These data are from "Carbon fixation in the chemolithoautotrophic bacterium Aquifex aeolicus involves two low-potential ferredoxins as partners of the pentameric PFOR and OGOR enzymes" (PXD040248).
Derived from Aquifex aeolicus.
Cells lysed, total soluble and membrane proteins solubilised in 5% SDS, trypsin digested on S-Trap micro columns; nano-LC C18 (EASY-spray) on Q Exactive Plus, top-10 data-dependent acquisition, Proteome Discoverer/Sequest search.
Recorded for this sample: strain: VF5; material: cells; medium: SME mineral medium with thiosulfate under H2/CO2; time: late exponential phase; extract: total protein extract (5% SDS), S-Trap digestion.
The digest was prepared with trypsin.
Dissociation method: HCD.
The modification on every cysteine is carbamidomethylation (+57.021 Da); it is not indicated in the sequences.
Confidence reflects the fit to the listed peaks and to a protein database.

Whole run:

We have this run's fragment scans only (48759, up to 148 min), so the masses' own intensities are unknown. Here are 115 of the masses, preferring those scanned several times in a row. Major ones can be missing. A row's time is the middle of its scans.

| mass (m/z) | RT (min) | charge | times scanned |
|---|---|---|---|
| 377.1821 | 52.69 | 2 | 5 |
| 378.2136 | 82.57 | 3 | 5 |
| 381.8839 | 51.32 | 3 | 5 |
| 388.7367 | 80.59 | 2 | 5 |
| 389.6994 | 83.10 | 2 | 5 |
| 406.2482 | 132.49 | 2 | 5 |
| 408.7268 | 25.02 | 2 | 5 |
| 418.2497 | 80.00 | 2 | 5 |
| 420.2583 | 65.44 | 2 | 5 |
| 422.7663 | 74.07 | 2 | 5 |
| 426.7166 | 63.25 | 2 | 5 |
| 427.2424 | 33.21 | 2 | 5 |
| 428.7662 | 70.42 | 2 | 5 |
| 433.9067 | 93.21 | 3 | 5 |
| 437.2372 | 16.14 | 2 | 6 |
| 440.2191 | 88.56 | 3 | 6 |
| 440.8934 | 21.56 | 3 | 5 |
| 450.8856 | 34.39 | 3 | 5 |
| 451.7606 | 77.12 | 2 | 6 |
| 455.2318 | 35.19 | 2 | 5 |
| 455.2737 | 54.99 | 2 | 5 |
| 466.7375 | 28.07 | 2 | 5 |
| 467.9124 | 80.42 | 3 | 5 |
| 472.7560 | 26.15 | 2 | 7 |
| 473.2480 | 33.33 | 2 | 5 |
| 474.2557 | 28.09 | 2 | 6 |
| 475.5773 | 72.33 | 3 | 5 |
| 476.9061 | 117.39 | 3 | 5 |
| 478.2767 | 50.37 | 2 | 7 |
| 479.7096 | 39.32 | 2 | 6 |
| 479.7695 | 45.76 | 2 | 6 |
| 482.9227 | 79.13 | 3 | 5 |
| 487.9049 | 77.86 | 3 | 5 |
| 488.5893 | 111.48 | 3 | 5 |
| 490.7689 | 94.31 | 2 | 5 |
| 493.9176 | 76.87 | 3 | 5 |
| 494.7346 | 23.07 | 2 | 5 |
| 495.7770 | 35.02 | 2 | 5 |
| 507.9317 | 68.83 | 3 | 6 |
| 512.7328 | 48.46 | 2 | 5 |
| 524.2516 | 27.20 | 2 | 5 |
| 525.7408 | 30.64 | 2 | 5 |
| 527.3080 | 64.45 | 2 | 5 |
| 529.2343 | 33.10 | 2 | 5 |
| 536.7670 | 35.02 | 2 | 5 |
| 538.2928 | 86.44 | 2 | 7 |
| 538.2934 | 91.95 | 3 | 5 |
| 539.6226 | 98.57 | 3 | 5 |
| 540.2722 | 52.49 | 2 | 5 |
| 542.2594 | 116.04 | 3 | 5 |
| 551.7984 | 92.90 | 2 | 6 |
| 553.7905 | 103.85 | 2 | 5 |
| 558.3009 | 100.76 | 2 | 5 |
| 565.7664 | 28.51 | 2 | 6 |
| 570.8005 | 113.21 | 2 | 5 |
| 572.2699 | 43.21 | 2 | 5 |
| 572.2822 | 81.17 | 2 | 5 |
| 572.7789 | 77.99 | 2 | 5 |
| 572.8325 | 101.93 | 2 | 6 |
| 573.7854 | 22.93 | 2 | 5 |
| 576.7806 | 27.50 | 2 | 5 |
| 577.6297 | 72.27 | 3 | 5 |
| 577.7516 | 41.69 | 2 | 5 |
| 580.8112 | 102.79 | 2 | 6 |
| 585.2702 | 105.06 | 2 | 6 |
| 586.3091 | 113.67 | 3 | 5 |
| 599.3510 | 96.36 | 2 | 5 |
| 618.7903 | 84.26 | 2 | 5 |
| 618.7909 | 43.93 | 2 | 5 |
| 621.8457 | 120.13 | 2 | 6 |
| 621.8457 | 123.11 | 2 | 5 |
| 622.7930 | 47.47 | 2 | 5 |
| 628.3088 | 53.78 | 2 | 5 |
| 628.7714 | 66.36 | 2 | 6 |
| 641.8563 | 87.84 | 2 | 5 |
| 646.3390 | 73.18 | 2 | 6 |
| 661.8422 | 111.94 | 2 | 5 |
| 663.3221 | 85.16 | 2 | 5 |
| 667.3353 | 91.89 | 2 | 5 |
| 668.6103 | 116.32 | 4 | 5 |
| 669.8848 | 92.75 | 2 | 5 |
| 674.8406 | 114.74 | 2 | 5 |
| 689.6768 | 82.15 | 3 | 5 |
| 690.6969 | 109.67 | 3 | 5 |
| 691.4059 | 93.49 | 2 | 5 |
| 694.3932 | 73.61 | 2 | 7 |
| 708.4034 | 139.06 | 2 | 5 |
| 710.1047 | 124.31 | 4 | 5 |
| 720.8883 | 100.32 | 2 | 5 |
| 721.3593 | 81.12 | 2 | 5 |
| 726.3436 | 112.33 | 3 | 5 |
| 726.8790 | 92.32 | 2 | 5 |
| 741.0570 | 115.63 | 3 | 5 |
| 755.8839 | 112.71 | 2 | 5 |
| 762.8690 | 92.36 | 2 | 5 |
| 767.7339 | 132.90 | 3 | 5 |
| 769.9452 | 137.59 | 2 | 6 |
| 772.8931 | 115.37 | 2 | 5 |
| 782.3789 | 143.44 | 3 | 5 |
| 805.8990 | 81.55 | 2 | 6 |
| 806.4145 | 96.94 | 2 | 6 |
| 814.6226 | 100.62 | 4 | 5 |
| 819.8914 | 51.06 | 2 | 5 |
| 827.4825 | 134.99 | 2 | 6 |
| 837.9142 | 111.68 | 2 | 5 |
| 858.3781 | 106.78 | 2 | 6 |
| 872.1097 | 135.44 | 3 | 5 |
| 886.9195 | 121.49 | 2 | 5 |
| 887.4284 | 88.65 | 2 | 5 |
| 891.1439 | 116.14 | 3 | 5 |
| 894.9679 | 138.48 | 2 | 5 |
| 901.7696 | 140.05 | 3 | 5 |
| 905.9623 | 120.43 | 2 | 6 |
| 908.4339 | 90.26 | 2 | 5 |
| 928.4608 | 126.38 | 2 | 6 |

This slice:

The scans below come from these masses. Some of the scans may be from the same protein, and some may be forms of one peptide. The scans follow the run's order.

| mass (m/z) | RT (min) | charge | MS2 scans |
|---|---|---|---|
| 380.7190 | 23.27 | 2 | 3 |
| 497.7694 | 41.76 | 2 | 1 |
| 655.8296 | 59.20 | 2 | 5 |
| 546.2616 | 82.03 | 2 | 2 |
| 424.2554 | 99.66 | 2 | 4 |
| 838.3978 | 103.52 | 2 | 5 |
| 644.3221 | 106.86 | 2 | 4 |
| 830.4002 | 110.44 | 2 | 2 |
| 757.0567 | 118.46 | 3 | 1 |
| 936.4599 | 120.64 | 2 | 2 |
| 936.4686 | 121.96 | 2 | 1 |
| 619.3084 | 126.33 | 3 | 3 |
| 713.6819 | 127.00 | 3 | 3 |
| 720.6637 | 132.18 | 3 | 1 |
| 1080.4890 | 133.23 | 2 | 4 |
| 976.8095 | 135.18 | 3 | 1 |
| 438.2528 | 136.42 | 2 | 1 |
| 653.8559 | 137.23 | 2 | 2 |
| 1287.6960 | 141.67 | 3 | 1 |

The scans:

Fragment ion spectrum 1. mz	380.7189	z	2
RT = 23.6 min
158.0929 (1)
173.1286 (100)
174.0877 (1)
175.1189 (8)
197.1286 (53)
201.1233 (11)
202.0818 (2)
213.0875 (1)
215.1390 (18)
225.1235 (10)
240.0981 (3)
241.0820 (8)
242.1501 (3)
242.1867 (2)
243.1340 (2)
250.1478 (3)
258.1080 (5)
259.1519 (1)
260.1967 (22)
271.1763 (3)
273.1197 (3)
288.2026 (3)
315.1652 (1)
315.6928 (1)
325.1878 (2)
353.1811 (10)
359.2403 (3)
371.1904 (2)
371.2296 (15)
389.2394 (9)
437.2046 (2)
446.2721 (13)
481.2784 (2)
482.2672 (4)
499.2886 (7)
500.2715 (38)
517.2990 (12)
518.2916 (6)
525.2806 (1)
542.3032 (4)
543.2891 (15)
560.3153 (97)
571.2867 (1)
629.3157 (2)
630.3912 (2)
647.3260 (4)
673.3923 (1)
Best hit: SINSALR (99%)
Source protein: Isocitrate dehydrogenase [NADP] (icd, O67480)
Peaks accounted for:
y1-17: 158.0929
a2: 173.1286
internal NS-28: 174.0877
y1: 175.1189
b2: 201.1233
internal NS: 202.0818
y2-17: 271.1763
internal NSA: 273.1197
y2: 288.2026
b3: 315.1652
y3: 359.2403
y4: 446.2721
y5-18: 542.3032
y5-17: 543.2891
y5: 560.3153
y6: 673.3923

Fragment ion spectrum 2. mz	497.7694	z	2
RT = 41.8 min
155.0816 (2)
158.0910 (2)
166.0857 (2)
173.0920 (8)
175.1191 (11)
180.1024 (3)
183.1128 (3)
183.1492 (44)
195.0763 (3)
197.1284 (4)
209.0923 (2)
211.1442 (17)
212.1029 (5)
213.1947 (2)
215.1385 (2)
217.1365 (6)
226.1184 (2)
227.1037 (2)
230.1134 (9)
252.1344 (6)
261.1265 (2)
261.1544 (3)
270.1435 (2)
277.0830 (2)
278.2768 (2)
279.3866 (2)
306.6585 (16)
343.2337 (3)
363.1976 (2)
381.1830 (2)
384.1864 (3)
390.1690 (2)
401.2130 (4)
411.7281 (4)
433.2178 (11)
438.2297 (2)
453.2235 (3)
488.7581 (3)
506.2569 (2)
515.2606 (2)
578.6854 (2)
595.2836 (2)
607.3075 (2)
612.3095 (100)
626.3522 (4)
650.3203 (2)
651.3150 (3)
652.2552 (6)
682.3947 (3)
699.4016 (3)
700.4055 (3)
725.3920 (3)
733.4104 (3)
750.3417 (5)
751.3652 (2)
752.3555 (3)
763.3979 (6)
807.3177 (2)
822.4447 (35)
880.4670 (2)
Best hit: ATPIPNPER (99%)
Source protein: Isocitrate dehydrogenase [NADP] (icd, O67480)
Peaks accounted for:
b2-18: 155.0816
y1-17: 158.0910
b2: 173.0920
y1: 175.1191
internal PI-28: 183.1492
internal PE-18: 209.0923
internal PI: 211.1442
internal PN: 212.1029
internal PE: 227.1037
b3-18: 252.1344
b3: 270.1435
y5^2: 306.6585
y6^2: 363.1976
y3-17: 384.1864
y3: 401.2130
y7^2: 411.7281
prec-18^2: 488.7581
y4: 515.2606
y5-17: 595.2836
y5: 612.3095
y6: 725.3920
y7: 822.4447

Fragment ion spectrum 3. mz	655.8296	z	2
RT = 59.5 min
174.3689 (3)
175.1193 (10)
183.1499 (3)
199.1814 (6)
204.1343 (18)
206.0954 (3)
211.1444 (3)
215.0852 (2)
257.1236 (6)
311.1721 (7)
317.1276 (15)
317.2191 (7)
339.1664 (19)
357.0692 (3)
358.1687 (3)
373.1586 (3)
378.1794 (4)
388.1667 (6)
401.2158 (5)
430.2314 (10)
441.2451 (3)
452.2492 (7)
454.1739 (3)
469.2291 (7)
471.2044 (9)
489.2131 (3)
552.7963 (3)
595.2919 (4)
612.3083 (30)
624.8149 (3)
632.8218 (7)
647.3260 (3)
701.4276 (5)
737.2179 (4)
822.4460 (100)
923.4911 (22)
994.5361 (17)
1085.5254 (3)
Relative to scan 2, this peptide measures about 316.12 Da heavier. Recurring here: scan 2's y1, y3, y5 and y7. Moved by the same mass: scan 2's b2 to 489.2131 (b5 here).
Best hit: MGQATPIPNPER (99%)
Source protein: Isocitrate dehydrogenase [NADP] (icd, O67480)
Peaks accounted for:
y1: 175.1193
internal PI-28: 183.1499
internal PI: 211.1444
internal GQA: 257.1236
b3: 317.1276
b4: 388.1667
y3: 401.2158
b5-18: 471.2044
b5: 489.2131
y10-18^2: 552.7963
y5-17: 595.2919
y5: 612.3083
prec-17^2: 647.3260
y7: 822.4460
y8: 923.4911
y9: 994.5361

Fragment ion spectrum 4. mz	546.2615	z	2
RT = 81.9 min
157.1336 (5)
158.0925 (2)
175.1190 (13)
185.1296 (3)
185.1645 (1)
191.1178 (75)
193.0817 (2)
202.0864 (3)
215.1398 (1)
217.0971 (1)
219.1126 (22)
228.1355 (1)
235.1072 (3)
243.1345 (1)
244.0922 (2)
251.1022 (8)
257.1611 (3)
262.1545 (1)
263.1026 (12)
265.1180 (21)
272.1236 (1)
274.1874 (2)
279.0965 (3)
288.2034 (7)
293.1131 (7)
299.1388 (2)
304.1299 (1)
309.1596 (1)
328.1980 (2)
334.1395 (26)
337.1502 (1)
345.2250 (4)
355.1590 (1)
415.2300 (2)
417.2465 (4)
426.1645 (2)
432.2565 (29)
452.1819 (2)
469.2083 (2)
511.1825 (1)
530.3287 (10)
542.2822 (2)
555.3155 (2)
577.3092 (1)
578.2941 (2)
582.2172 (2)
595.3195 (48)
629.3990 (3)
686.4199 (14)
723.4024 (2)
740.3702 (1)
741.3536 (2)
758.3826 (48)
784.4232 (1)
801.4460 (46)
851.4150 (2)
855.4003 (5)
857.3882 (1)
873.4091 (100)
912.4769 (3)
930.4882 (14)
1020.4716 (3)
Best hit: AFDYYSAVR (99%)
Source protein: Isocitrate dehydrogenase [NADP] (icd, O67480)
Peaks accounted for:
y1-17: 158.0925
y1: 175.1190
a2: 191.1178
b2: 219.1126
internal FD-28: 235.1072
internal YS: 251.1022
y2-17: 257.1611
internal FD: 263.1026
y2: 274.1874
internal DY: 279.0965
y3-17: 328.1980
b3: 334.1395
y3: 345.2250
y4-17: 415.2300
internal FDY: 426.1645
y4: 432.2565
y5-18: 577.3092
y5-17: 578.2941
y5: 595.3195
y6-18: 740.3702
y6-17: 741.3536
y6: 758.3826
y7-18: 855.4003
y7: 873.4091
y8: 1020.4716

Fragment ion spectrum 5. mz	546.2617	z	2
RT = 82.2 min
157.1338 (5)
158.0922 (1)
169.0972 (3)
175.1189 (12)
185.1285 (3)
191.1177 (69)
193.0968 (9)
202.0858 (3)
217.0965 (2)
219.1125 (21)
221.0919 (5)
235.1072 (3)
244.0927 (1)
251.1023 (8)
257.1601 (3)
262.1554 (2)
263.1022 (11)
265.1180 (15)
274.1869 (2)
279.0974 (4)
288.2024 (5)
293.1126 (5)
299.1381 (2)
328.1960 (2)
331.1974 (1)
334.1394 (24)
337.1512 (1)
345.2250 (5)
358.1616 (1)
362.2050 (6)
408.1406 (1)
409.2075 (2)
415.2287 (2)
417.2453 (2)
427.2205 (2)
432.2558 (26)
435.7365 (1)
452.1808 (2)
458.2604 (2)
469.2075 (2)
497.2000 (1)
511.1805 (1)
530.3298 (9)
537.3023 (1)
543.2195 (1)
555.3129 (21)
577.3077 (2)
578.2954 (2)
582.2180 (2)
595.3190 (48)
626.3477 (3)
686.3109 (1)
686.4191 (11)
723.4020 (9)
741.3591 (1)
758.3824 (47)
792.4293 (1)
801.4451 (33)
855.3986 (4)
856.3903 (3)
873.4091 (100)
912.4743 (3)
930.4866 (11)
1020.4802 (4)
The same precursor as scan 4 and at about the same time. Recurring here: that scan's y1, y2, y3, y4, y5, y6, y7 and y8.
Best hit: AFDYYSAVR (99%)
Source protein: Isocitrate dehydrogenase [NADP] (icd, O67480)
Peaks accounted for:
y1-17: 158.0922
y1: 175.1189
a2: 191.1177
b2: 219.1125
internal FD-28: 235.1072
internal YS: 251.1023
y2-17: 257.1601
internal FD: 263.1022
y2: 274.1869
internal DY: 279.0974
y3-17: 328.1960
b3: 334.1394
y3: 345.2250
y4-17: 415.2287
y4: 432.2558
a4: 469.2075
b4: 497.2000
y5-18: 577.3077
y5-17: 578.2954
y5: 595.3190
y6-17: 741.3591
y6: 758.3824
y7-18: 855.3986
y7-17: 856.3903
y7: 873.4091
y8: 1020.4802

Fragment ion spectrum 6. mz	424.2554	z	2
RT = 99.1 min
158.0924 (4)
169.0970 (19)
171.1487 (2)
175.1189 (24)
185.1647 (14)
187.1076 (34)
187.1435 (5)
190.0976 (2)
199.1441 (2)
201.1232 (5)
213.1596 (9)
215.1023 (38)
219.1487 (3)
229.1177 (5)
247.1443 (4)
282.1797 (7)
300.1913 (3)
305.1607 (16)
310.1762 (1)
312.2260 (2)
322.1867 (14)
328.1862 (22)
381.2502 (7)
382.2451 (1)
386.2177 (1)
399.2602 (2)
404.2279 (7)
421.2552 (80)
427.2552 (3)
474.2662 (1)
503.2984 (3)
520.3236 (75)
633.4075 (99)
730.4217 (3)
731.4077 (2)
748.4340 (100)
Best hit: VDLVVFR (99%)
Source protein: Isocitrate dehydrogenase [NADP] (icd, O67480)
Peaks accounted for:
y1-17: 158.0924
internal VV-28: 171.1487
y1: 175.1189
internal LV-28: 185.1647
a2: 187.1076
internal VV: 199.1441
internal DL-28: 201.1232
internal LV: 213.1596
b2: 215.1023
internal VF-28: 219.1487
internal DL: 229.1177
internal VF: 247.1443
a3: 300.1913
y2-17: 305.1607
b3-18: 310.1762
internal LVV: 312.2260
y2: 322.1867
b3: 328.1862
a4: 399.2602
y3-17: 404.2279
y3: 421.2552
b4: 427.2552
y4-17: 503.2984
y4: 520.3236
y5: 633.4075
y6-18: 730.4217
y6-17: 731.4077
y6: 748.4340

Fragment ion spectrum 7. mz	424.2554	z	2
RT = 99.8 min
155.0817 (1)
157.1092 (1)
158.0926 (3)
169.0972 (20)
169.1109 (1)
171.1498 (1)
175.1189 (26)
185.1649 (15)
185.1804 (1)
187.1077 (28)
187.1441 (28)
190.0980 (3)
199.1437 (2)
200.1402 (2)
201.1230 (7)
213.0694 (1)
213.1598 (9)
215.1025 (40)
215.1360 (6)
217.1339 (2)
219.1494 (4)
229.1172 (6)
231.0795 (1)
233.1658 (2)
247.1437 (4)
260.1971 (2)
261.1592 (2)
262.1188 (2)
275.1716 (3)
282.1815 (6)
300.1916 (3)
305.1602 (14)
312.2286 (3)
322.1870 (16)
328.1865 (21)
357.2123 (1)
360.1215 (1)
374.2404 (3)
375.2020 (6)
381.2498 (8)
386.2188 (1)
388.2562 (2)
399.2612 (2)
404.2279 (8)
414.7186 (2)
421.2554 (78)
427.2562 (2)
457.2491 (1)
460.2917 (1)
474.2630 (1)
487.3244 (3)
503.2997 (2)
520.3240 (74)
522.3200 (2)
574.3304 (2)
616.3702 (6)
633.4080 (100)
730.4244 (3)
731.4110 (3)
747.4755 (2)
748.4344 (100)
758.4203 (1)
Same precursor as scan 6. Recurring here: that scan's b3, b4, y1, y2, y3, y4, y5 and y6.
Best hit: VDLVVFR (99%)
Source protein: Isocitrate dehydrogenase [NADP] (icd, O67480)
Peaks accounted for:
y1-18: 157.1092
y1-17: 158.0926
internal VV-28: 171.1498
y1: 175.1189
internal LV-28: 185.1649
a2: 187.1077
internal VV: 199.1437
internal DL-28: 201.1230
internal LV: 213.1598
b2: 215.1025
internal VF-28: 219.1494
internal DL: 229.1172
internal VF: 247.1437
a3: 300.1916
y2-17: 305.1602
internal LVV: 312.2286
y2: 322.1870
b3: 328.1865
a4: 399.2612
y3-17: 404.2279
y3: 421.2554
b4: 427.2562
y4-17: 503.2997
y4: 520.3240
y5: 633.4080
y6-18: 730.4244
y6-17: 731.4110
y6: 748.4344

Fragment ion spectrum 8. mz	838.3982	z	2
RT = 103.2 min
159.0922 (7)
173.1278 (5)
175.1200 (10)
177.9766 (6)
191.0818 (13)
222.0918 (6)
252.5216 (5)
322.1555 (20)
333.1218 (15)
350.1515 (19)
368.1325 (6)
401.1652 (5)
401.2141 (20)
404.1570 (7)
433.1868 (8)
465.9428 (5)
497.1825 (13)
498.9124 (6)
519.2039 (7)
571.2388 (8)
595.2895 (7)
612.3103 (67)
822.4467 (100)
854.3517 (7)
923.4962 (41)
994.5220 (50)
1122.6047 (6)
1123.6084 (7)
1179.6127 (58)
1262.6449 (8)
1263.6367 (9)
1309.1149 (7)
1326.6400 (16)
Against scan 3, the neutral mass is about 365.14 Da heavier. Recurring here: that scan's y1, y3, y5, y7, y8 and y9. Moved by the same mass: scan 3's b5 to 854.3517 (b7 here).
Best hit: YWM(ox)GQATPIPNPER (99%)
Source protein: Isocitrate dehydrogenase [NADP] (icd, O67480)
Peaks accounted for:
immonium W: 159.0922
y1: 175.1200
a2: 322.1555
internal M(ox)GQ: 333.1218
b2: 350.1515
y3: 401.2141
internal M(ox)GQA: 404.1570
b3-64: 433.1868
b3: 497.1825
internal WM(ox)GQ: 519.2039
y5-17: 595.2895
y5: 612.3103
y7: 822.4467
b7: 854.3517
y8: 923.4962
y9: 994.5220
y10: 1122.6047
y10 isotope: 1123.6084
y11: 1179.6127
y12-64: 1262.6449
y12: 1326.6400

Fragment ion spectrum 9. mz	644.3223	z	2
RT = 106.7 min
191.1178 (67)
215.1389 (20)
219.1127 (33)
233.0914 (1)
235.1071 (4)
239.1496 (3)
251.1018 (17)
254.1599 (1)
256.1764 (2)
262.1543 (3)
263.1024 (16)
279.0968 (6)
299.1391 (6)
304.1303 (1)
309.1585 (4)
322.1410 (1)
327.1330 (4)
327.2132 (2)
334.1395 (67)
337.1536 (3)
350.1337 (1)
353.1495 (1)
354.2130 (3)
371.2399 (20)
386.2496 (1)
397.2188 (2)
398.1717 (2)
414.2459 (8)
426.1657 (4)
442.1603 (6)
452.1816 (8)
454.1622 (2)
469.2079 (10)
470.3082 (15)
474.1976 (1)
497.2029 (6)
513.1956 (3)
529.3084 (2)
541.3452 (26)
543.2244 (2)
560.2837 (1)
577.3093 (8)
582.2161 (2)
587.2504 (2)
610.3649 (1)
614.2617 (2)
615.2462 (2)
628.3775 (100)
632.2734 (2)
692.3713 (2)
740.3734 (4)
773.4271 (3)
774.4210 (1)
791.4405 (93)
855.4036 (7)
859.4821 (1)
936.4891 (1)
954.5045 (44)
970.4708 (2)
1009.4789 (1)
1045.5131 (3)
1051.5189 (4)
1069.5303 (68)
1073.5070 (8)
Compared with scan 5, the neutral mass is about 196.12 Da heavier. The peaks in common include that scan's b2, b3 and b4. Moved by the same mass: that scan's y1 to 371.2399 (y3 here), y2 to 470.3082 (y4 here), y3 to 541.3452 (y5 here), y4 to 628.3775 (y6 here), y5 to 791.4405 (y7 here).
Best hit: AFDYYSAVRPV (99%)
Source protein: Isocitrate dehydrogenase [NADP] (icd, O67480)
Peaks accounted for:
a2: 191.1178
y2: 215.1389
b2: 219.1127
internal YS-18: 233.0914
internal FD-28: 235.1071
internal YS: 251.1018
internal RP: 254.1599
internal VR: 256.1764
internal FD: 263.1024
internal DY: 279.0968
internal YY-28: 299.1391
internal YSA-18: 304.1303
internal YSA: 322.1410
internal YY: 327.1330
internal AVR: 327.2132
b3: 334.1395
y3-17: 354.2130
y3: 371.2399
internal SAVR: 414.2459
internal FDY: 426.1657
internal DYY: 442.1603
a4: 469.2079
y4: 470.3082
b4: 497.2029
y5: 541.3452
y6-18: 610.3649
y6: 628.3775
y7-18: 773.4271
y7-17: 774.4210
y7: 791.4405
y8-18: 936.4891
y8: 954.5045
a9: 1045.5131
y9-18: 1051.5189
y9: 1069.5303
b9: 1073.5070

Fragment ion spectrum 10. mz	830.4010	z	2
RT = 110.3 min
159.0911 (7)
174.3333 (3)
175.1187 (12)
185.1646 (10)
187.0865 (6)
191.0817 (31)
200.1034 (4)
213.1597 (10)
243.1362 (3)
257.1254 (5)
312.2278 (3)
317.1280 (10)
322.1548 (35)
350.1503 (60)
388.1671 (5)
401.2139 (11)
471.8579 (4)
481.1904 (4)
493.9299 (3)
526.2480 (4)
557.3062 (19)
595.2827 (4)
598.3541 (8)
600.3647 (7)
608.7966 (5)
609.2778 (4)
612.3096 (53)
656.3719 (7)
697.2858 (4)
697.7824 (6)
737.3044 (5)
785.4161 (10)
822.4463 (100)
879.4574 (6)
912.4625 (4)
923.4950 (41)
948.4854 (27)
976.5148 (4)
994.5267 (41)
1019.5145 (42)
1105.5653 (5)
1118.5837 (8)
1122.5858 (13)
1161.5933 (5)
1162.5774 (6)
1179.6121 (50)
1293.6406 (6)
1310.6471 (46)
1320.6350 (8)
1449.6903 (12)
Relative to scan 8, this peptide measures about 15.99 Da lighter. Shared peaks include scan 8's y1, y3, y5, y7, y8, y9, y10 and y11. Shifted by that mass: scan 8's b3 to 481.1904, y12 to 1310.6471.
Best hit: YWMGQATPIPNPER (99%)
Source protein: Isocitrate dehydrogenase [NADP] (icd, O67480)
Peaks accounted for:
immonium W: 159.0911
y1: 175.1187
internal QA: 200.1034
internal GQA: 257.1254
internal MGQ: 317.1280
a2: 322.1548
b2: 350.1503
internal MGQA: 388.1671
y3: 401.2139
b3: 481.1904
y5-17: 595.2827
y5: 612.3096
b6: 737.3044
y7: 822.4463
y8: 923.4950
y9-18: 976.5148
y9: 994.5267
y10-17: 1105.5653
y10: 1122.5858
y11-18: 1161.5933
y11-17: 1162.5774
y11: 1179.6121
y12: 1310.6471

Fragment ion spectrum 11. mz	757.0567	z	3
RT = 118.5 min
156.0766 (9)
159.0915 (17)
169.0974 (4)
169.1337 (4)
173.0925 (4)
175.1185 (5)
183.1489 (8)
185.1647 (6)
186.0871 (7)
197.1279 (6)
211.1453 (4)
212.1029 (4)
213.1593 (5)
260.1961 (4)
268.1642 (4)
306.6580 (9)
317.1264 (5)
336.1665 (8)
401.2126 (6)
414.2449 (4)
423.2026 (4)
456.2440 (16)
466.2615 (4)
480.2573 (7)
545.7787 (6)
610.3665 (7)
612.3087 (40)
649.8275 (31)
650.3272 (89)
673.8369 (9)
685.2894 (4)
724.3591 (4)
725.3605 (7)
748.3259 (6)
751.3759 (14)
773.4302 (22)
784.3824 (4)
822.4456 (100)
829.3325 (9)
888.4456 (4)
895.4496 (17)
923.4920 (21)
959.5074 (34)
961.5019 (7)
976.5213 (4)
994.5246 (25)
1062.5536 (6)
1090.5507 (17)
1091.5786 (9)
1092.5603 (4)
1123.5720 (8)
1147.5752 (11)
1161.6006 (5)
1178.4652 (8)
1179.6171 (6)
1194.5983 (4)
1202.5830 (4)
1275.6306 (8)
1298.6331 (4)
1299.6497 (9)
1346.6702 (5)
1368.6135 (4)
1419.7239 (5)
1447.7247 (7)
Against scan 10, the neutral mass is about 609.36 Da heavier. Shared peaks include that scan's y1, y3, y5, y7, y8, y9 and y11. Moved by the same mass: that scan's b2 to 959.5074 (b8 here), b3 to 1090.5507 (b9 here), b6 to 1346.6702 (b12 here).
Best hit: SAVRPVYWMGQATPIPNPER (99%)
Source protein: Isocitrate dehydrogenase [NADP] (icd, O67480)
Peaks accounted for:
immonium W: 159.0915
internal PV-28: 169.1337
internal AT: 173.0925
y1: 175.1185
internal PI-28: 183.1489
internal GQ: 186.0871
internal PV: 197.1279
internal PI: 211.1453
internal PN: 212.1029
y5^2: 306.6580
internal MGQ: 317.1264
y3: 401.2126
b4: 414.2449
b8^2: 480.2573
b9^2: 545.7787
b6: 610.3665
y5: 612.3087
b12^2: 673.8369
b13^2: 724.3591
prec-17^3: 751.3759
b7: 773.4302
y7: 822.4456
y8: 923.4920
b8: 959.5074
y9-18: 976.5213
y9: 994.5246
a9: 1062.5536
b9: 1090.5507
b10: 1147.5752
y11-18: 1161.6006
y11: 1179.6171
b11: 1275.6306
b12: 1346.6702
a13: 1419.7239
b13: 1447.7247

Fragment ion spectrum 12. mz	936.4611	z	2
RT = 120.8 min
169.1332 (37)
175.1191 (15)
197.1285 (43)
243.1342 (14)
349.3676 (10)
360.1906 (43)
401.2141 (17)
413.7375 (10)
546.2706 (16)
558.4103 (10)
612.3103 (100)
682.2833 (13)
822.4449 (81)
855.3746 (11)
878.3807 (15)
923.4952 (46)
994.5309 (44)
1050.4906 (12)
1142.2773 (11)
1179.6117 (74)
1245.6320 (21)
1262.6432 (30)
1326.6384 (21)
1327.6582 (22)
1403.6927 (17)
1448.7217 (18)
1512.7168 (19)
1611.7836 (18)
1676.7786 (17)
Relative to scan 8, this peptide measures about 196.13 Da heavier. The peaks in common include scan 8's y1, y3, y5, y7, y8, y9, y11 and y12. Shifted by that mass: scan 8's b2 to 546.2706 (b4 here).
Best hit: PVYWM(ox)GQATPIPNPER (99%)
Source protein: Isocitrate dehydrogenase [NADP] (icd, O67480)
Peaks accounted for:
a2: 169.1332
y1: 175.1191
b2: 197.1285
b3: 360.1906
y3: 401.2141
b4: 546.2706
y5: 612.3103
y7: 822.4449
b7: 878.3807
y8: 923.4952
y9: 994.5309
y11: 1179.6117
y12-64: 1262.6432
y12: 1326.6384
y13-64: 1448.7217
y13: 1512.7168
y14-64: 1611.7836

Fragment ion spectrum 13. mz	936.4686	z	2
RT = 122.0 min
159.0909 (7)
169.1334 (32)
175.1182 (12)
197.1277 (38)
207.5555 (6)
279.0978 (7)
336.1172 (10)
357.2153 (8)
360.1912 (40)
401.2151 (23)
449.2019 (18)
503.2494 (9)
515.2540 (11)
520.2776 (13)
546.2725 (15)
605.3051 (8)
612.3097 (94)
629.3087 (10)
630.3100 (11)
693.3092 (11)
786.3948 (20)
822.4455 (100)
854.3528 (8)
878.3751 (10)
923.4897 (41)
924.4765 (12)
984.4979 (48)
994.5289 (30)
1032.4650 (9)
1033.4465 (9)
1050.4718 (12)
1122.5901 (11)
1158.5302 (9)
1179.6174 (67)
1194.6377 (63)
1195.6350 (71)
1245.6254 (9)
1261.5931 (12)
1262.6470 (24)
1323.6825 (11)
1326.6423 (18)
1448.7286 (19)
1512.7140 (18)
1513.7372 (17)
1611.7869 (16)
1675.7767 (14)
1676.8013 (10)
The same precursor as scan 12. Recurring here: that scan's y3, y5, y7, y8, y9, y11, y12 and y13.
Best hit: PVYWM(ox)GQATPIPNPER (90%)
Source protein: Isocitrate dehydrogenase [NADP] (icd, O67480)
Peaks accounted for:
immonium W: 159.0909
a2: 169.1334
y1: 175.1182
b2: 197.1277
b3: 360.1912
y3: 401.2151
y4: 515.2540
b4: 546.2725
y5: 612.3097
b5-64: 629.3087
b5: 693.3092
y7: 822.4455
b7: 878.3751
y8: 923.4897
y9: 994.5289
b9-18: 1032.4650
b9-17: 1033.4465
b9: 1050.4718
y10: 1122.5901
y11: 1179.6174
y12-64: 1262.6470
y12: 1326.6423
y13-64: 1448.7286
y13: 1512.7140
y14-64: 1611.7869
y14: 1675.7767

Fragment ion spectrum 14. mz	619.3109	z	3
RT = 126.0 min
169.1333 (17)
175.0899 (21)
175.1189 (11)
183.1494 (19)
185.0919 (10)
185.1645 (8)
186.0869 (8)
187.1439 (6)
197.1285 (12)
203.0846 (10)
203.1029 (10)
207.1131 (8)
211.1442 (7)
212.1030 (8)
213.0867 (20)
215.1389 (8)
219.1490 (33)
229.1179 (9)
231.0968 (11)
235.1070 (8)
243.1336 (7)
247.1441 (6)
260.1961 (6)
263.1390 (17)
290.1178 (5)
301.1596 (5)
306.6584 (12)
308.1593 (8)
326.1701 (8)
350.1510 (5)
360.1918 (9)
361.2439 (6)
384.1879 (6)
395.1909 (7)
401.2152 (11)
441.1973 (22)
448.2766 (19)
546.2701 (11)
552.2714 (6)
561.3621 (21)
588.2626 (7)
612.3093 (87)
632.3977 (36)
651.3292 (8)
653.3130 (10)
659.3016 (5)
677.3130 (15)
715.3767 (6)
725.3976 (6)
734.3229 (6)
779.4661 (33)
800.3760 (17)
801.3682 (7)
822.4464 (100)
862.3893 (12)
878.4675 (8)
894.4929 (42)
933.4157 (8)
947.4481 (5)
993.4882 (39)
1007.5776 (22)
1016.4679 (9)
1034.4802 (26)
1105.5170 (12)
Against scan 12, this peptide measures about 16.00 Da lighter. Recurring here: scan 12's b2, b3, b4, y1, y3, y5 and y7. Moved by the same mass: that scan's b7 to 862.3893.
Best hit: PVYWMGQATPIPNPER (99%)
Source protein: Isocitrate dehydrogenase [NADP] (icd, O67480)
Peaks accounted for:
a2: 169.1333
y1: 175.1189
b2: 197.1285
y5^2: 306.6584
b3: 360.1918
y3-17: 384.1879
y3: 401.2152
b4: 546.2701
y5: 612.3093
b5-18: 659.3016
b5: 677.3130
y6: 725.3976
y7: 822.4464
b7: 862.3893
b9-18: 1016.4679
b9: 1034.4802

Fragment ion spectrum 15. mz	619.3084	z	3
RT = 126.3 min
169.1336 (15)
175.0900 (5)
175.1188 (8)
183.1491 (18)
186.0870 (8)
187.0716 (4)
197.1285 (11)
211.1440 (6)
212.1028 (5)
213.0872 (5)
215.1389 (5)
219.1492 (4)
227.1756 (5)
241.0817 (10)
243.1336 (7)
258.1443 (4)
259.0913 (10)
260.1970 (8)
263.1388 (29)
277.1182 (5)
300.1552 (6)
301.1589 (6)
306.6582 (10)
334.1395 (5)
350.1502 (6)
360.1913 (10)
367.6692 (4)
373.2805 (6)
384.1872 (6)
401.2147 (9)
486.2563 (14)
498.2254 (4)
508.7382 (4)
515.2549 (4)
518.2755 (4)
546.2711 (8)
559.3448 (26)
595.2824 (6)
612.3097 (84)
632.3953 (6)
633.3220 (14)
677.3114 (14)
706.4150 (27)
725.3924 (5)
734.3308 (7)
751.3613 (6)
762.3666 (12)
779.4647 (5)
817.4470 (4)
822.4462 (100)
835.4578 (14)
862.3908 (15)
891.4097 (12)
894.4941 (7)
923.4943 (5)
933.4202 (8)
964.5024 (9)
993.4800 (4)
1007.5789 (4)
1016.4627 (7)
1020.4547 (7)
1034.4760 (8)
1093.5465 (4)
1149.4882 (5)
The same precursor as scan 14 and at about the same time. Recurring here: that scan's b7, b9, y1, y3, y5, y5^2, y6 and y7.
Best hit: PVYWMGQATPIPNPER (99%)
Source protein: Isocitrate dehydrogenase [NADP] (icd, O67480)
Peaks accounted for:
a2: 169.1336
y1: 175.1188
internal PI-28: 183.1491
internal GQ: 186.0870
b2: 197.1285
internal PI: 211.1440
internal PN: 212.1028
internal VY: 263.1388
y5^2: 306.6582
internal YW: 350.1502
b3: 360.1913
y3-17: 384.1872
y3: 401.2147
y4-17: 498.2254
y4: 515.2549
a4: 518.2755
b4: 546.2711
y5-17: 595.2824
y5: 612.3097
b5: 677.3114
y6: 725.3924
b6: 734.3308
y7: 822.4462
b7: 862.3908
y8: 923.4943
b8: 933.4202
b9-18: 1016.4627
b9: 1034.4760

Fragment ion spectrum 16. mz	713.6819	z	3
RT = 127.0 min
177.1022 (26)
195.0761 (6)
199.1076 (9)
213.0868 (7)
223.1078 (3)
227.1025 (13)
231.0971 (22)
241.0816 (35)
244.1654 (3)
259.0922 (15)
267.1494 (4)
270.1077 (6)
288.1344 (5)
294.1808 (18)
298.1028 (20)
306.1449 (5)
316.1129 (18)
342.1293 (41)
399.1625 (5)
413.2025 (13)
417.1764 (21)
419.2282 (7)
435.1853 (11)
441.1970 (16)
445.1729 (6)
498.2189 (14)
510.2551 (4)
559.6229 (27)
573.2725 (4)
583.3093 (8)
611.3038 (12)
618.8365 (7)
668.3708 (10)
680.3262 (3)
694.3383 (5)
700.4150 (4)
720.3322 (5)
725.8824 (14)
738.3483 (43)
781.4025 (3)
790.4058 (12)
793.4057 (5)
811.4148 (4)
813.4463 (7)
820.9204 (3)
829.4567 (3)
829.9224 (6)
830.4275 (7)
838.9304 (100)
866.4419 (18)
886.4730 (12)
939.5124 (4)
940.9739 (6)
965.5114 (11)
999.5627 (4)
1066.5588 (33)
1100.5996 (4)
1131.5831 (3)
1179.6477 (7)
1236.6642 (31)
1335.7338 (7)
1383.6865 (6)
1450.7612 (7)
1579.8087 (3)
Best hit: EEGFPEDVGITVKPMSEFK (99%)
Source protein: Isocitrate dehydrogenase [NADP] (icd, O67480)
Peaks accounted for:
internal PE-28: 199.1076
internal PE: 227.1025
a2: 231.0971
b2-18: 241.0816
b2: 259.0922
y2: 294.1808
b3-18: 298.1028
b3: 316.1129
internal PED: 342.1293
internal PEDV: 441.1970
b4-18: 445.1729
internal PEDVG: 498.2189
y4: 510.2551
internal PEDVGI: 611.3038
y11^2: 618.8365
y12^2: 668.3708
y6-18: 720.3322
y13^2: 725.8824
y6: 738.3483
y14-18^2: 781.4025
y14^2: 790.4058
y15-18^2: 829.9224
y15-18^2 isotope: 830.4275
y15^2: 838.9304
y7: 866.4419
y17^2: 940.9739
y8: 965.5114
y9: 1066.5588
y10: 1179.6477
y11: 1236.6642
y12: 1335.7338
b13-18: 1383.6865
y13: 1450.7612
y14: 1579.8087
Further peaks fit a co-eluting peptide: IDVTLGEGVANALR, 2+, precursor 714.40. Ions: y8 829.4567, y9 886.4730, y10 999.5627, y11 1100.5996

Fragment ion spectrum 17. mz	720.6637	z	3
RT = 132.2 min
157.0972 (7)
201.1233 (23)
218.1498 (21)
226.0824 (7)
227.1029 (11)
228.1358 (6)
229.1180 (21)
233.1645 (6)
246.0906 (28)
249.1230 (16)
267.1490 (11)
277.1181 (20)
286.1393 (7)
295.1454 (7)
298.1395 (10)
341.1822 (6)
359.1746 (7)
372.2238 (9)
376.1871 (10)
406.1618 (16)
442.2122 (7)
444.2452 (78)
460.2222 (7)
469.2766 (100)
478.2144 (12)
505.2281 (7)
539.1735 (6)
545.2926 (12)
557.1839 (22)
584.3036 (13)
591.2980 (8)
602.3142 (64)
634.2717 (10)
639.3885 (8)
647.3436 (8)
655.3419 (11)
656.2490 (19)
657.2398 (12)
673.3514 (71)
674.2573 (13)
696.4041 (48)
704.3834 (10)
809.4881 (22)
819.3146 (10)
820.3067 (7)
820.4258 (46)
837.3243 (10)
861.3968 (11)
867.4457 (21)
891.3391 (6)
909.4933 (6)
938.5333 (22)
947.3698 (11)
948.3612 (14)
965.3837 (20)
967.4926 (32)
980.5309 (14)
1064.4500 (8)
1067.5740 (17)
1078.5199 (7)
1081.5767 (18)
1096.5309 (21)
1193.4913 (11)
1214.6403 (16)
Best hit: ENTDDVYAGVEFFAGTPEAK (99%)
Source protein: Isocitrate dehydrogenase [NADP] (icd, O67480)
Peaks accounted for:
internal GV: 157.0972
y2-17: 201.1233
y2: 218.1498
b2-18: 226.0824
internal PE: 227.1029
internal AGV: 228.1358
internal VE: 229.1180
internal EF-28: 249.1230
internal FF-28: 267.1490
internal EF: 277.1181
internal GVE: 286.1393
internal FF: 295.1454
internal PEA: 298.1395
internal VEF: 376.1871
y4: 444.2452
y5: 545.2926
b5-18: 557.1839
y6-18: 584.3036
y6: 602.3142
y7-18: 655.3419
b6-18: 656.2490
b6-17: 657.2398
y7: 673.3514
b6: 674.2573
b7-18: 819.3146
b7-17: 820.3067
y8: 820.4258
b7: 837.3243
b8-17: 891.3391
b9-18: 947.3698
b9-17: 948.3612
b9: 965.3837
y9: 967.4926
b10: 1064.4500
y10-18: 1078.5199
y10: 1096.5309
b11: 1193.4913

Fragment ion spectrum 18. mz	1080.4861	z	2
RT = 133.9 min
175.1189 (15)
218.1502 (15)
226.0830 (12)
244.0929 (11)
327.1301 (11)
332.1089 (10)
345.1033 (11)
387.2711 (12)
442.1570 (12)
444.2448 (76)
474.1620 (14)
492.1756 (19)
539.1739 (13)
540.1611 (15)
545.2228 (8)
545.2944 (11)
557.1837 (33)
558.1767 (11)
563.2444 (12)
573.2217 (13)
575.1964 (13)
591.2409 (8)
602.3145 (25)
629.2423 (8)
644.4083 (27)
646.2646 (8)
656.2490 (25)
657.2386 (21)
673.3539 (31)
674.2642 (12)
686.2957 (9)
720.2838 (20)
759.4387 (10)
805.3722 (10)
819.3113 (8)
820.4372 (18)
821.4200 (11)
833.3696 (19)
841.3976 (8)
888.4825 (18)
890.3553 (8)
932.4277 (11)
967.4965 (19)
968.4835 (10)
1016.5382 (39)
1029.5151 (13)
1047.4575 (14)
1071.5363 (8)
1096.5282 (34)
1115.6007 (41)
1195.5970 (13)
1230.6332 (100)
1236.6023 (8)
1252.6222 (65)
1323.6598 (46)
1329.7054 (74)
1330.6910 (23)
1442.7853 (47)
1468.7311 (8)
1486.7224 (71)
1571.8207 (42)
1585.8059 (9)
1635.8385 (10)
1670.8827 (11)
The same neutral mass as scan 17, in a different charge state, but 2 min later. Shared peaks include scan 17's b6, y2, y4, y5, y6, y7, y9 and y10.
Best hit: ENTDDVYAGVEFFAGTPEAK (90%)
Source protein: Isocitrate dehydrogenase [NADP] (icd, O67480)
Peaks accounted for:
y2: 218.1502
b2-18: 226.0830
b2: 244.0929
b3-18: 327.1301
internal TDD: 332.1089
b4-18: 442.1570
y4: 444.2448
y5: 545.2944
b5-18: 557.1837
b5: 575.1964
y6: 602.3145
a6: 646.2646
b6-18: 656.2490
b6-17: 657.2386
y7: 673.3539
b6: 674.2642
b7-18: 819.3113
b8-18: 890.3553
y9: 967.4965
y10: 1096.5282
y11: 1195.5970
y12: 1252.6222
y13: 1323.6598
y14: 1486.7224
y15: 1585.8059

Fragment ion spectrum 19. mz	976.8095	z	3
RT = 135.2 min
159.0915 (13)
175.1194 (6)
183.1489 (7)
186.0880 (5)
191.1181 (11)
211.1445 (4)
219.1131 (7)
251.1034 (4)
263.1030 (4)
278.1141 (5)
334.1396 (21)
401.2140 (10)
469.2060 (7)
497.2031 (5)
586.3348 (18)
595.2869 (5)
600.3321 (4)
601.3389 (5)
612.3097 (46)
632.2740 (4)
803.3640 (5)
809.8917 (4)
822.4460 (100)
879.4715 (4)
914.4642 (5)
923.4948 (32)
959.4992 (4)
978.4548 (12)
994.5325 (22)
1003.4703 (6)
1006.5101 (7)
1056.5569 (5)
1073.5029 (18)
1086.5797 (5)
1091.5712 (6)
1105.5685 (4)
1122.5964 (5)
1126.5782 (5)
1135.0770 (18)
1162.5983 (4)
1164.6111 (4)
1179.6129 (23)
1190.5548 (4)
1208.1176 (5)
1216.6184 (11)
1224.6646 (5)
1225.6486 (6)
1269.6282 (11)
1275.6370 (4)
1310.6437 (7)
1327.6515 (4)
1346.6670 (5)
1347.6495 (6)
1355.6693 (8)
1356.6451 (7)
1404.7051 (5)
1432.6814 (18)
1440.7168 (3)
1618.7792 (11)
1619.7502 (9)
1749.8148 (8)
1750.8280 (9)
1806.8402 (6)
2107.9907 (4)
Against scan 11, this peptide measures about 659.26 Da heavier. The peaks in common include scan 11's y1, y3, y5, y7, y8, y9 and y11. Moved by the same mass, divided by the ion's charge: scan 11's b4 to 1073.5029 (b9 here), b6 to 1269.6282 (b11 here), b7 to 1432.6814 (b12 here), b8 to 1618.7792 (b13 here), b8^2 to 809.8917 (b13^2 here).
Best hit: AFDYYSAVRPVYWMGQATPIPNPER (99%)
Source protein: Isocitrate dehydrogenase [NADP] (icd, O67480)
Peaks accounted for:
immonium W: 159.0915
y1: 175.1194
internal PI-28: 183.1489
internal GQ: 186.0880
a2: 191.1181
internal PI: 211.1445
b2: 219.1131
internal YS: 251.1034
internal FD: 263.1030
b3: 334.1396
y3: 401.2140
a4: 469.2060
b4: 497.2031
y5-17: 595.2869
y5: 612.3097
b13^2: 809.8917
y7: 822.4460
y8: 923.4948
y9: 994.5325
b17^2: 1003.4703
y17^2: 1006.5101
b9: 1073.5029
y19^2: 1091.5712
y10-17: 1105.5685
y10: 1122.5964
y20-17^2: 1126.5782
y20^2: 1135.0770
y11-17: 1162.5983
y11: 1179.6129
y21-17^2: 1208.1176
y21^2: 1216.6184
b11: 1269.6282
y12: 1310.6437
y23-18^2: 1346.6670
y23^2: 1355.6693
a12: 1404.7051
b12: 1432.6814
b13: 1618.7792
b14: 1749.8148
b14 isotope: 1750.8280
b15: 1806.8402

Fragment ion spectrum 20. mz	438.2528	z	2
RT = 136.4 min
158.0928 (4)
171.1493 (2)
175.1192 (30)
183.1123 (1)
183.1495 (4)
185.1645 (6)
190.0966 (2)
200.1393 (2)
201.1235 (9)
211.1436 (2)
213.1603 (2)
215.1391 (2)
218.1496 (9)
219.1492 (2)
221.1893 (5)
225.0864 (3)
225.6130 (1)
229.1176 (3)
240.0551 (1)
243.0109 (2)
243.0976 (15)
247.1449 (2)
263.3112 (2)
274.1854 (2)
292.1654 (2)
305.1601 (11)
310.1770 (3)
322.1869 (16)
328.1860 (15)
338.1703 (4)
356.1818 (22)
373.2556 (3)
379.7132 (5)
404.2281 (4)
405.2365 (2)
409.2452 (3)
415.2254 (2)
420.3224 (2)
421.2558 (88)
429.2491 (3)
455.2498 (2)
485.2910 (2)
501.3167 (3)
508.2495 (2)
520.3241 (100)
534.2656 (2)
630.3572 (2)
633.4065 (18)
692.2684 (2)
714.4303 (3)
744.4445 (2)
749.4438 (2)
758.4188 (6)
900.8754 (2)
Compared with scan 6, this peptide measures about 27.99 Da heavier. The peaks in common include scan 6's y1, y2, y3, y4 and y5. Moved by the same mass: that scan's b2 to 243.0976, b3 to 356.1818, b4 to 455.2498.
Best hit: (fo)-VDLVVFR (80%); else none of these (20%)
Source protein: Isocitrate dehydrogenase [NADP] (icd, O67480), if the peptide is right
Peaks accounted for:
y1-17: 158.0928
y1: 175.1192
internal LV-28: 185.1645
internal DL-28: 201.1235
internal LV: 213.1603
internal VF-28: 219.1492
b2-18: 225.0864
internal DL: 229.1176
b2: 243.0976
internal VF: 247.1449
y2-17: 305.1601
y2: 322.1869
a3: 328.1860
b3-18: 338.1703
b3: 356.1818
y3-17: 404.2281
y3: 421.2558
prec-18^2: 429.2491
b4: 455.2498
y4: 520.3241
y5: 633.4065

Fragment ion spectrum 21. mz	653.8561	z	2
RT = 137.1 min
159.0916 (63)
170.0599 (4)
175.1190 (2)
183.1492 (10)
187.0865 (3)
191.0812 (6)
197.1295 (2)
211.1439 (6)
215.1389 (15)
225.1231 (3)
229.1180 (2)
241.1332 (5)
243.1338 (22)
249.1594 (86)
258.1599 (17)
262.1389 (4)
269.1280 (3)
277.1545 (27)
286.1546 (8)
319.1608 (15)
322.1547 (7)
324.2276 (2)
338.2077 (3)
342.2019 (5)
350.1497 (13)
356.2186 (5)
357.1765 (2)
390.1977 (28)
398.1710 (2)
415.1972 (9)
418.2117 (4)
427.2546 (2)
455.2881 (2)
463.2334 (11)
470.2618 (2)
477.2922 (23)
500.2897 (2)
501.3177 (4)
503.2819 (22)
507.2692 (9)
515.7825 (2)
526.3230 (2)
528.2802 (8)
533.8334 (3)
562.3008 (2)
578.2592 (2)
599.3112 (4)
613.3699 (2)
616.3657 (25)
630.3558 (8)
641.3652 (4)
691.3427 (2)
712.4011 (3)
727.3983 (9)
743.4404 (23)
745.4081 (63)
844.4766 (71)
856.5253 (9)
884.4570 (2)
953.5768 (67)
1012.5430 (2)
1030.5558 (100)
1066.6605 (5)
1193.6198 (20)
Best hit: IYWVELLAGDK (99%)
Source protein: Isocitrate dehydrogenase [NADP] (icd, O67480)
Peaks accounted for:
immonium W: 159.0916
internal EL-28: 215.1389
internal EL-18: 225.1231
internal VE: 229.1180
internal EL: 243.1338
a2: 249.1594
internal WV-28: 258.1599
y2: 262.1389
b2: 277.1545
internal WV: 286.1546
y3: 319.1608
internal YW-28: 322.1547
internal ELL-18: 338.2077
internal VEL: 342.2019
internal YW: 350.1497
internal ELL: 356.2186
internal LAGD: 357.1765
y4: 390.1977
internal WVE: 415.1972
internal ELLA: 427.2546
internal VELL: 455.2881
b3: 463.2334
y5: 503.2819
y9-17^2: 507.2692
y9^2: 515.7825
internal WVEL: 528.2802
b4: 562.3008
internal YWVE: 578.2592
y6: 616.3657
b5: 691.3427
y7-18: 727.3983
y7: 745.4081
y8: 844.4766
y9-18: 1012.5430
y9: 1030.5558
y10: 1193.6198

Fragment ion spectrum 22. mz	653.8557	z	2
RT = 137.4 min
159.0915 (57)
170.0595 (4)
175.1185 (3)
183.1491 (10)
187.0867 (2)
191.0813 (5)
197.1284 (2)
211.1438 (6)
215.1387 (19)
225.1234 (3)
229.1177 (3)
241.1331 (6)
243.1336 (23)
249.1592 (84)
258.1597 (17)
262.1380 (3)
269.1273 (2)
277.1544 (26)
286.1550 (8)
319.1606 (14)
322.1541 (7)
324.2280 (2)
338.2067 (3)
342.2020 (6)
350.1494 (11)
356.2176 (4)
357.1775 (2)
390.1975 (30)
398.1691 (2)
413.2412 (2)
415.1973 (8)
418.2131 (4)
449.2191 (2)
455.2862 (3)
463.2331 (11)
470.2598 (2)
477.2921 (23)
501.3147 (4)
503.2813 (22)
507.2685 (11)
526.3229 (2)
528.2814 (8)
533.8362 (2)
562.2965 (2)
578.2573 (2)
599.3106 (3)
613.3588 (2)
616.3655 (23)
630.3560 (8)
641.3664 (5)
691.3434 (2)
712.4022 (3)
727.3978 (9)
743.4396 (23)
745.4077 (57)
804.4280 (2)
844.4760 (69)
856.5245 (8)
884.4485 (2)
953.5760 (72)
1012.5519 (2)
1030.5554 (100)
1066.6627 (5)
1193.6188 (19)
The same precursor as scan 21 and at about the same time. The peaks in common include scan 21's y3, y4, y5, y6, y7, y8, y9 and y10.
Best hit: IYWVELLAGDK (99%)
Source protein: Isocitrate dehydrogenase [NADP] (icd, O67480)
Peaks accounted for:
immonium W: 159.0915
internal EL-28: 215.1387
internal EL-18: 225.1234
internal VE: 229.1177
internal EL: 243.1336
a2: 249.1592
internal WV-28: 258.1597
y2: 262.1380
b2: 277.1544
internal WV: 286.1550
y3: 319.1606
internal YW-28: 322.1541
internal ELL-18: 338.2067
internal VEL: 342.2020
internal YW: 350.1494
internal ELL: 356.2176
internal LAGD: 357.1775
y4: 390.1975
internal WVE: 415.1973
internal YWV: 449.2191
internal VELL: 455.2862
b3: 463.2331
y5: 503.2813
y9-17^2: 507.2685
internal WVEL: 528.2814
b4: 562.2965
internal YWVE: 578.2573
y6: 616.3655
b5: 691.3434
y7-18: 727.3978
y7: 745.4077
b6: 804.4280
y8: 844.4760
y9-18: 1012.5519
y9: 1030.5554
y10: 1193.6188

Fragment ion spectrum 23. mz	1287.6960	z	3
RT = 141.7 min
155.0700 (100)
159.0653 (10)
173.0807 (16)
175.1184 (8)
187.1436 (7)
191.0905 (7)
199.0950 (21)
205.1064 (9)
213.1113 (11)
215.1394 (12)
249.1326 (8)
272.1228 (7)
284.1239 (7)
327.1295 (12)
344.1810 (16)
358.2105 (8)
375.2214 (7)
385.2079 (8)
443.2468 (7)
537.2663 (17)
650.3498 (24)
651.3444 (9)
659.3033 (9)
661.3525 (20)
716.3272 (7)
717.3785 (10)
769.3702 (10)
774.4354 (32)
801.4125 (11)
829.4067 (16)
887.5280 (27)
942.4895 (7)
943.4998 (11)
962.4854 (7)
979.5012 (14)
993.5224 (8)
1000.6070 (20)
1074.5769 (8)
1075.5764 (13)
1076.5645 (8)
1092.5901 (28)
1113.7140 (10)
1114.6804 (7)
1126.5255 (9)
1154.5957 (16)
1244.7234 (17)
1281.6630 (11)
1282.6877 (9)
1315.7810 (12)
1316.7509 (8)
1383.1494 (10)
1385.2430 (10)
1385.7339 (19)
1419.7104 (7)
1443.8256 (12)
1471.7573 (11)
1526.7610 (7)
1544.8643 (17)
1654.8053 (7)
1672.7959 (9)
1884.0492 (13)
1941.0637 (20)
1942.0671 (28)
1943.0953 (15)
Best hit: TLEVPDNPIIPFIEGDGIGPEITQAMLLIINTAVEK (90%)
Source protein: Isocitrate dehydrogenase [NADP] (icd, O67480)
Peaks accounted for:
a2: 187.1436
b2: 215.1394
internal GPE: 284.1239
internal PDN: 327.1295
b3: 344.1810
internal IPF: 358.2105
y3: 375.2214
b4: 443.2468
internal PDNPI: 537.2663
internal PDNPII: 650.3498
internal PFIEGD: 659.3033
y6: 661.3525
b7: 769.3702
y7: 774.4354
y8: 887.5280
b9-17: 962.4854
b9: 979.5012
y9: 1000.6070
b10-18: 1074.5769
b10-17: 1075.5764
b10: 1092.5901
y11: 1244.7234
prec-18^3: 1281.6630
y12: 1315.7810
y26^2: 1385.2430
y26^2 isotope: 1385.7339
y13: 1443.8256
y14: 1544.8643
y17: 1884.0492
y18: 1941.0637
y18 isotope: 1942.0671

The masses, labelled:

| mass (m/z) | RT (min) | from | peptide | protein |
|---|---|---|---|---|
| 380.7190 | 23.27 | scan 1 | SINSALR | icd |
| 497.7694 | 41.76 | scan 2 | ATPIPNPER | icd |
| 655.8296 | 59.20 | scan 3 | MGQATPIPNPER | icd |
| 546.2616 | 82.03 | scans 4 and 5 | AFDYYSAVR | icd |
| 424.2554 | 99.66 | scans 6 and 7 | VDLVVFR | icd |
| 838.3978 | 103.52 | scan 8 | YWM(ox)GQATPIPNPER | icd |
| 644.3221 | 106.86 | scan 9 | AFDYYSAVRPV | icd |
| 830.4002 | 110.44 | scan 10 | YWMGQATPIPNPER | icd |
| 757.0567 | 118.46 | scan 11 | SAVRPVYWMGQATPIPNPER | icd |
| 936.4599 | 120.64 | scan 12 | PVYWM(ox)GQATPIPNPER | icd |
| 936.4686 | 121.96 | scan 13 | PVYWM(ox)GQATPIPNPER | icd |
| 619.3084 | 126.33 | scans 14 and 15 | PVYWMGQATPIPNPER | icd |
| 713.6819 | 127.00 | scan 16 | EEGFPEDVGITVKPMSEFK | icd |
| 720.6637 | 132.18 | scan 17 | ENTDDVYAGVEFFAGTPEAK | icd |
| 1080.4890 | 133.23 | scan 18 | ENTDDVYAGVEFFAGTPEAK | icd |
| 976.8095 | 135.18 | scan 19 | AFDYYSAVRPVYWMGQATPIPNPER | icd |
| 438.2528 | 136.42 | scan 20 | (fo)-VDLVVFR (uncertain) | icd, if the peptide is right |
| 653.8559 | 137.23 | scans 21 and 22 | IYWVELLAGDK | icd |
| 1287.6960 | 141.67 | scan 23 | TLEVPDNPIIPFIEGDGIGPEITQAMLLIINTAVEK | icd |

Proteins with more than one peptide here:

- Scans 1, 2, 3, 4, 5, 6, 7, 8, 9, 10, 11, 12, 13, 14, 15, 16, 17, 18, 19, 21, 22 and 23: 14 peptides of Isocitrate dehydrogenase [NADP] (icd, O67480). These scans cover residues 32-67, 75-85, 123-129, 131-182 and 196-214 of its 426 residues. Scan 20 may belong here too.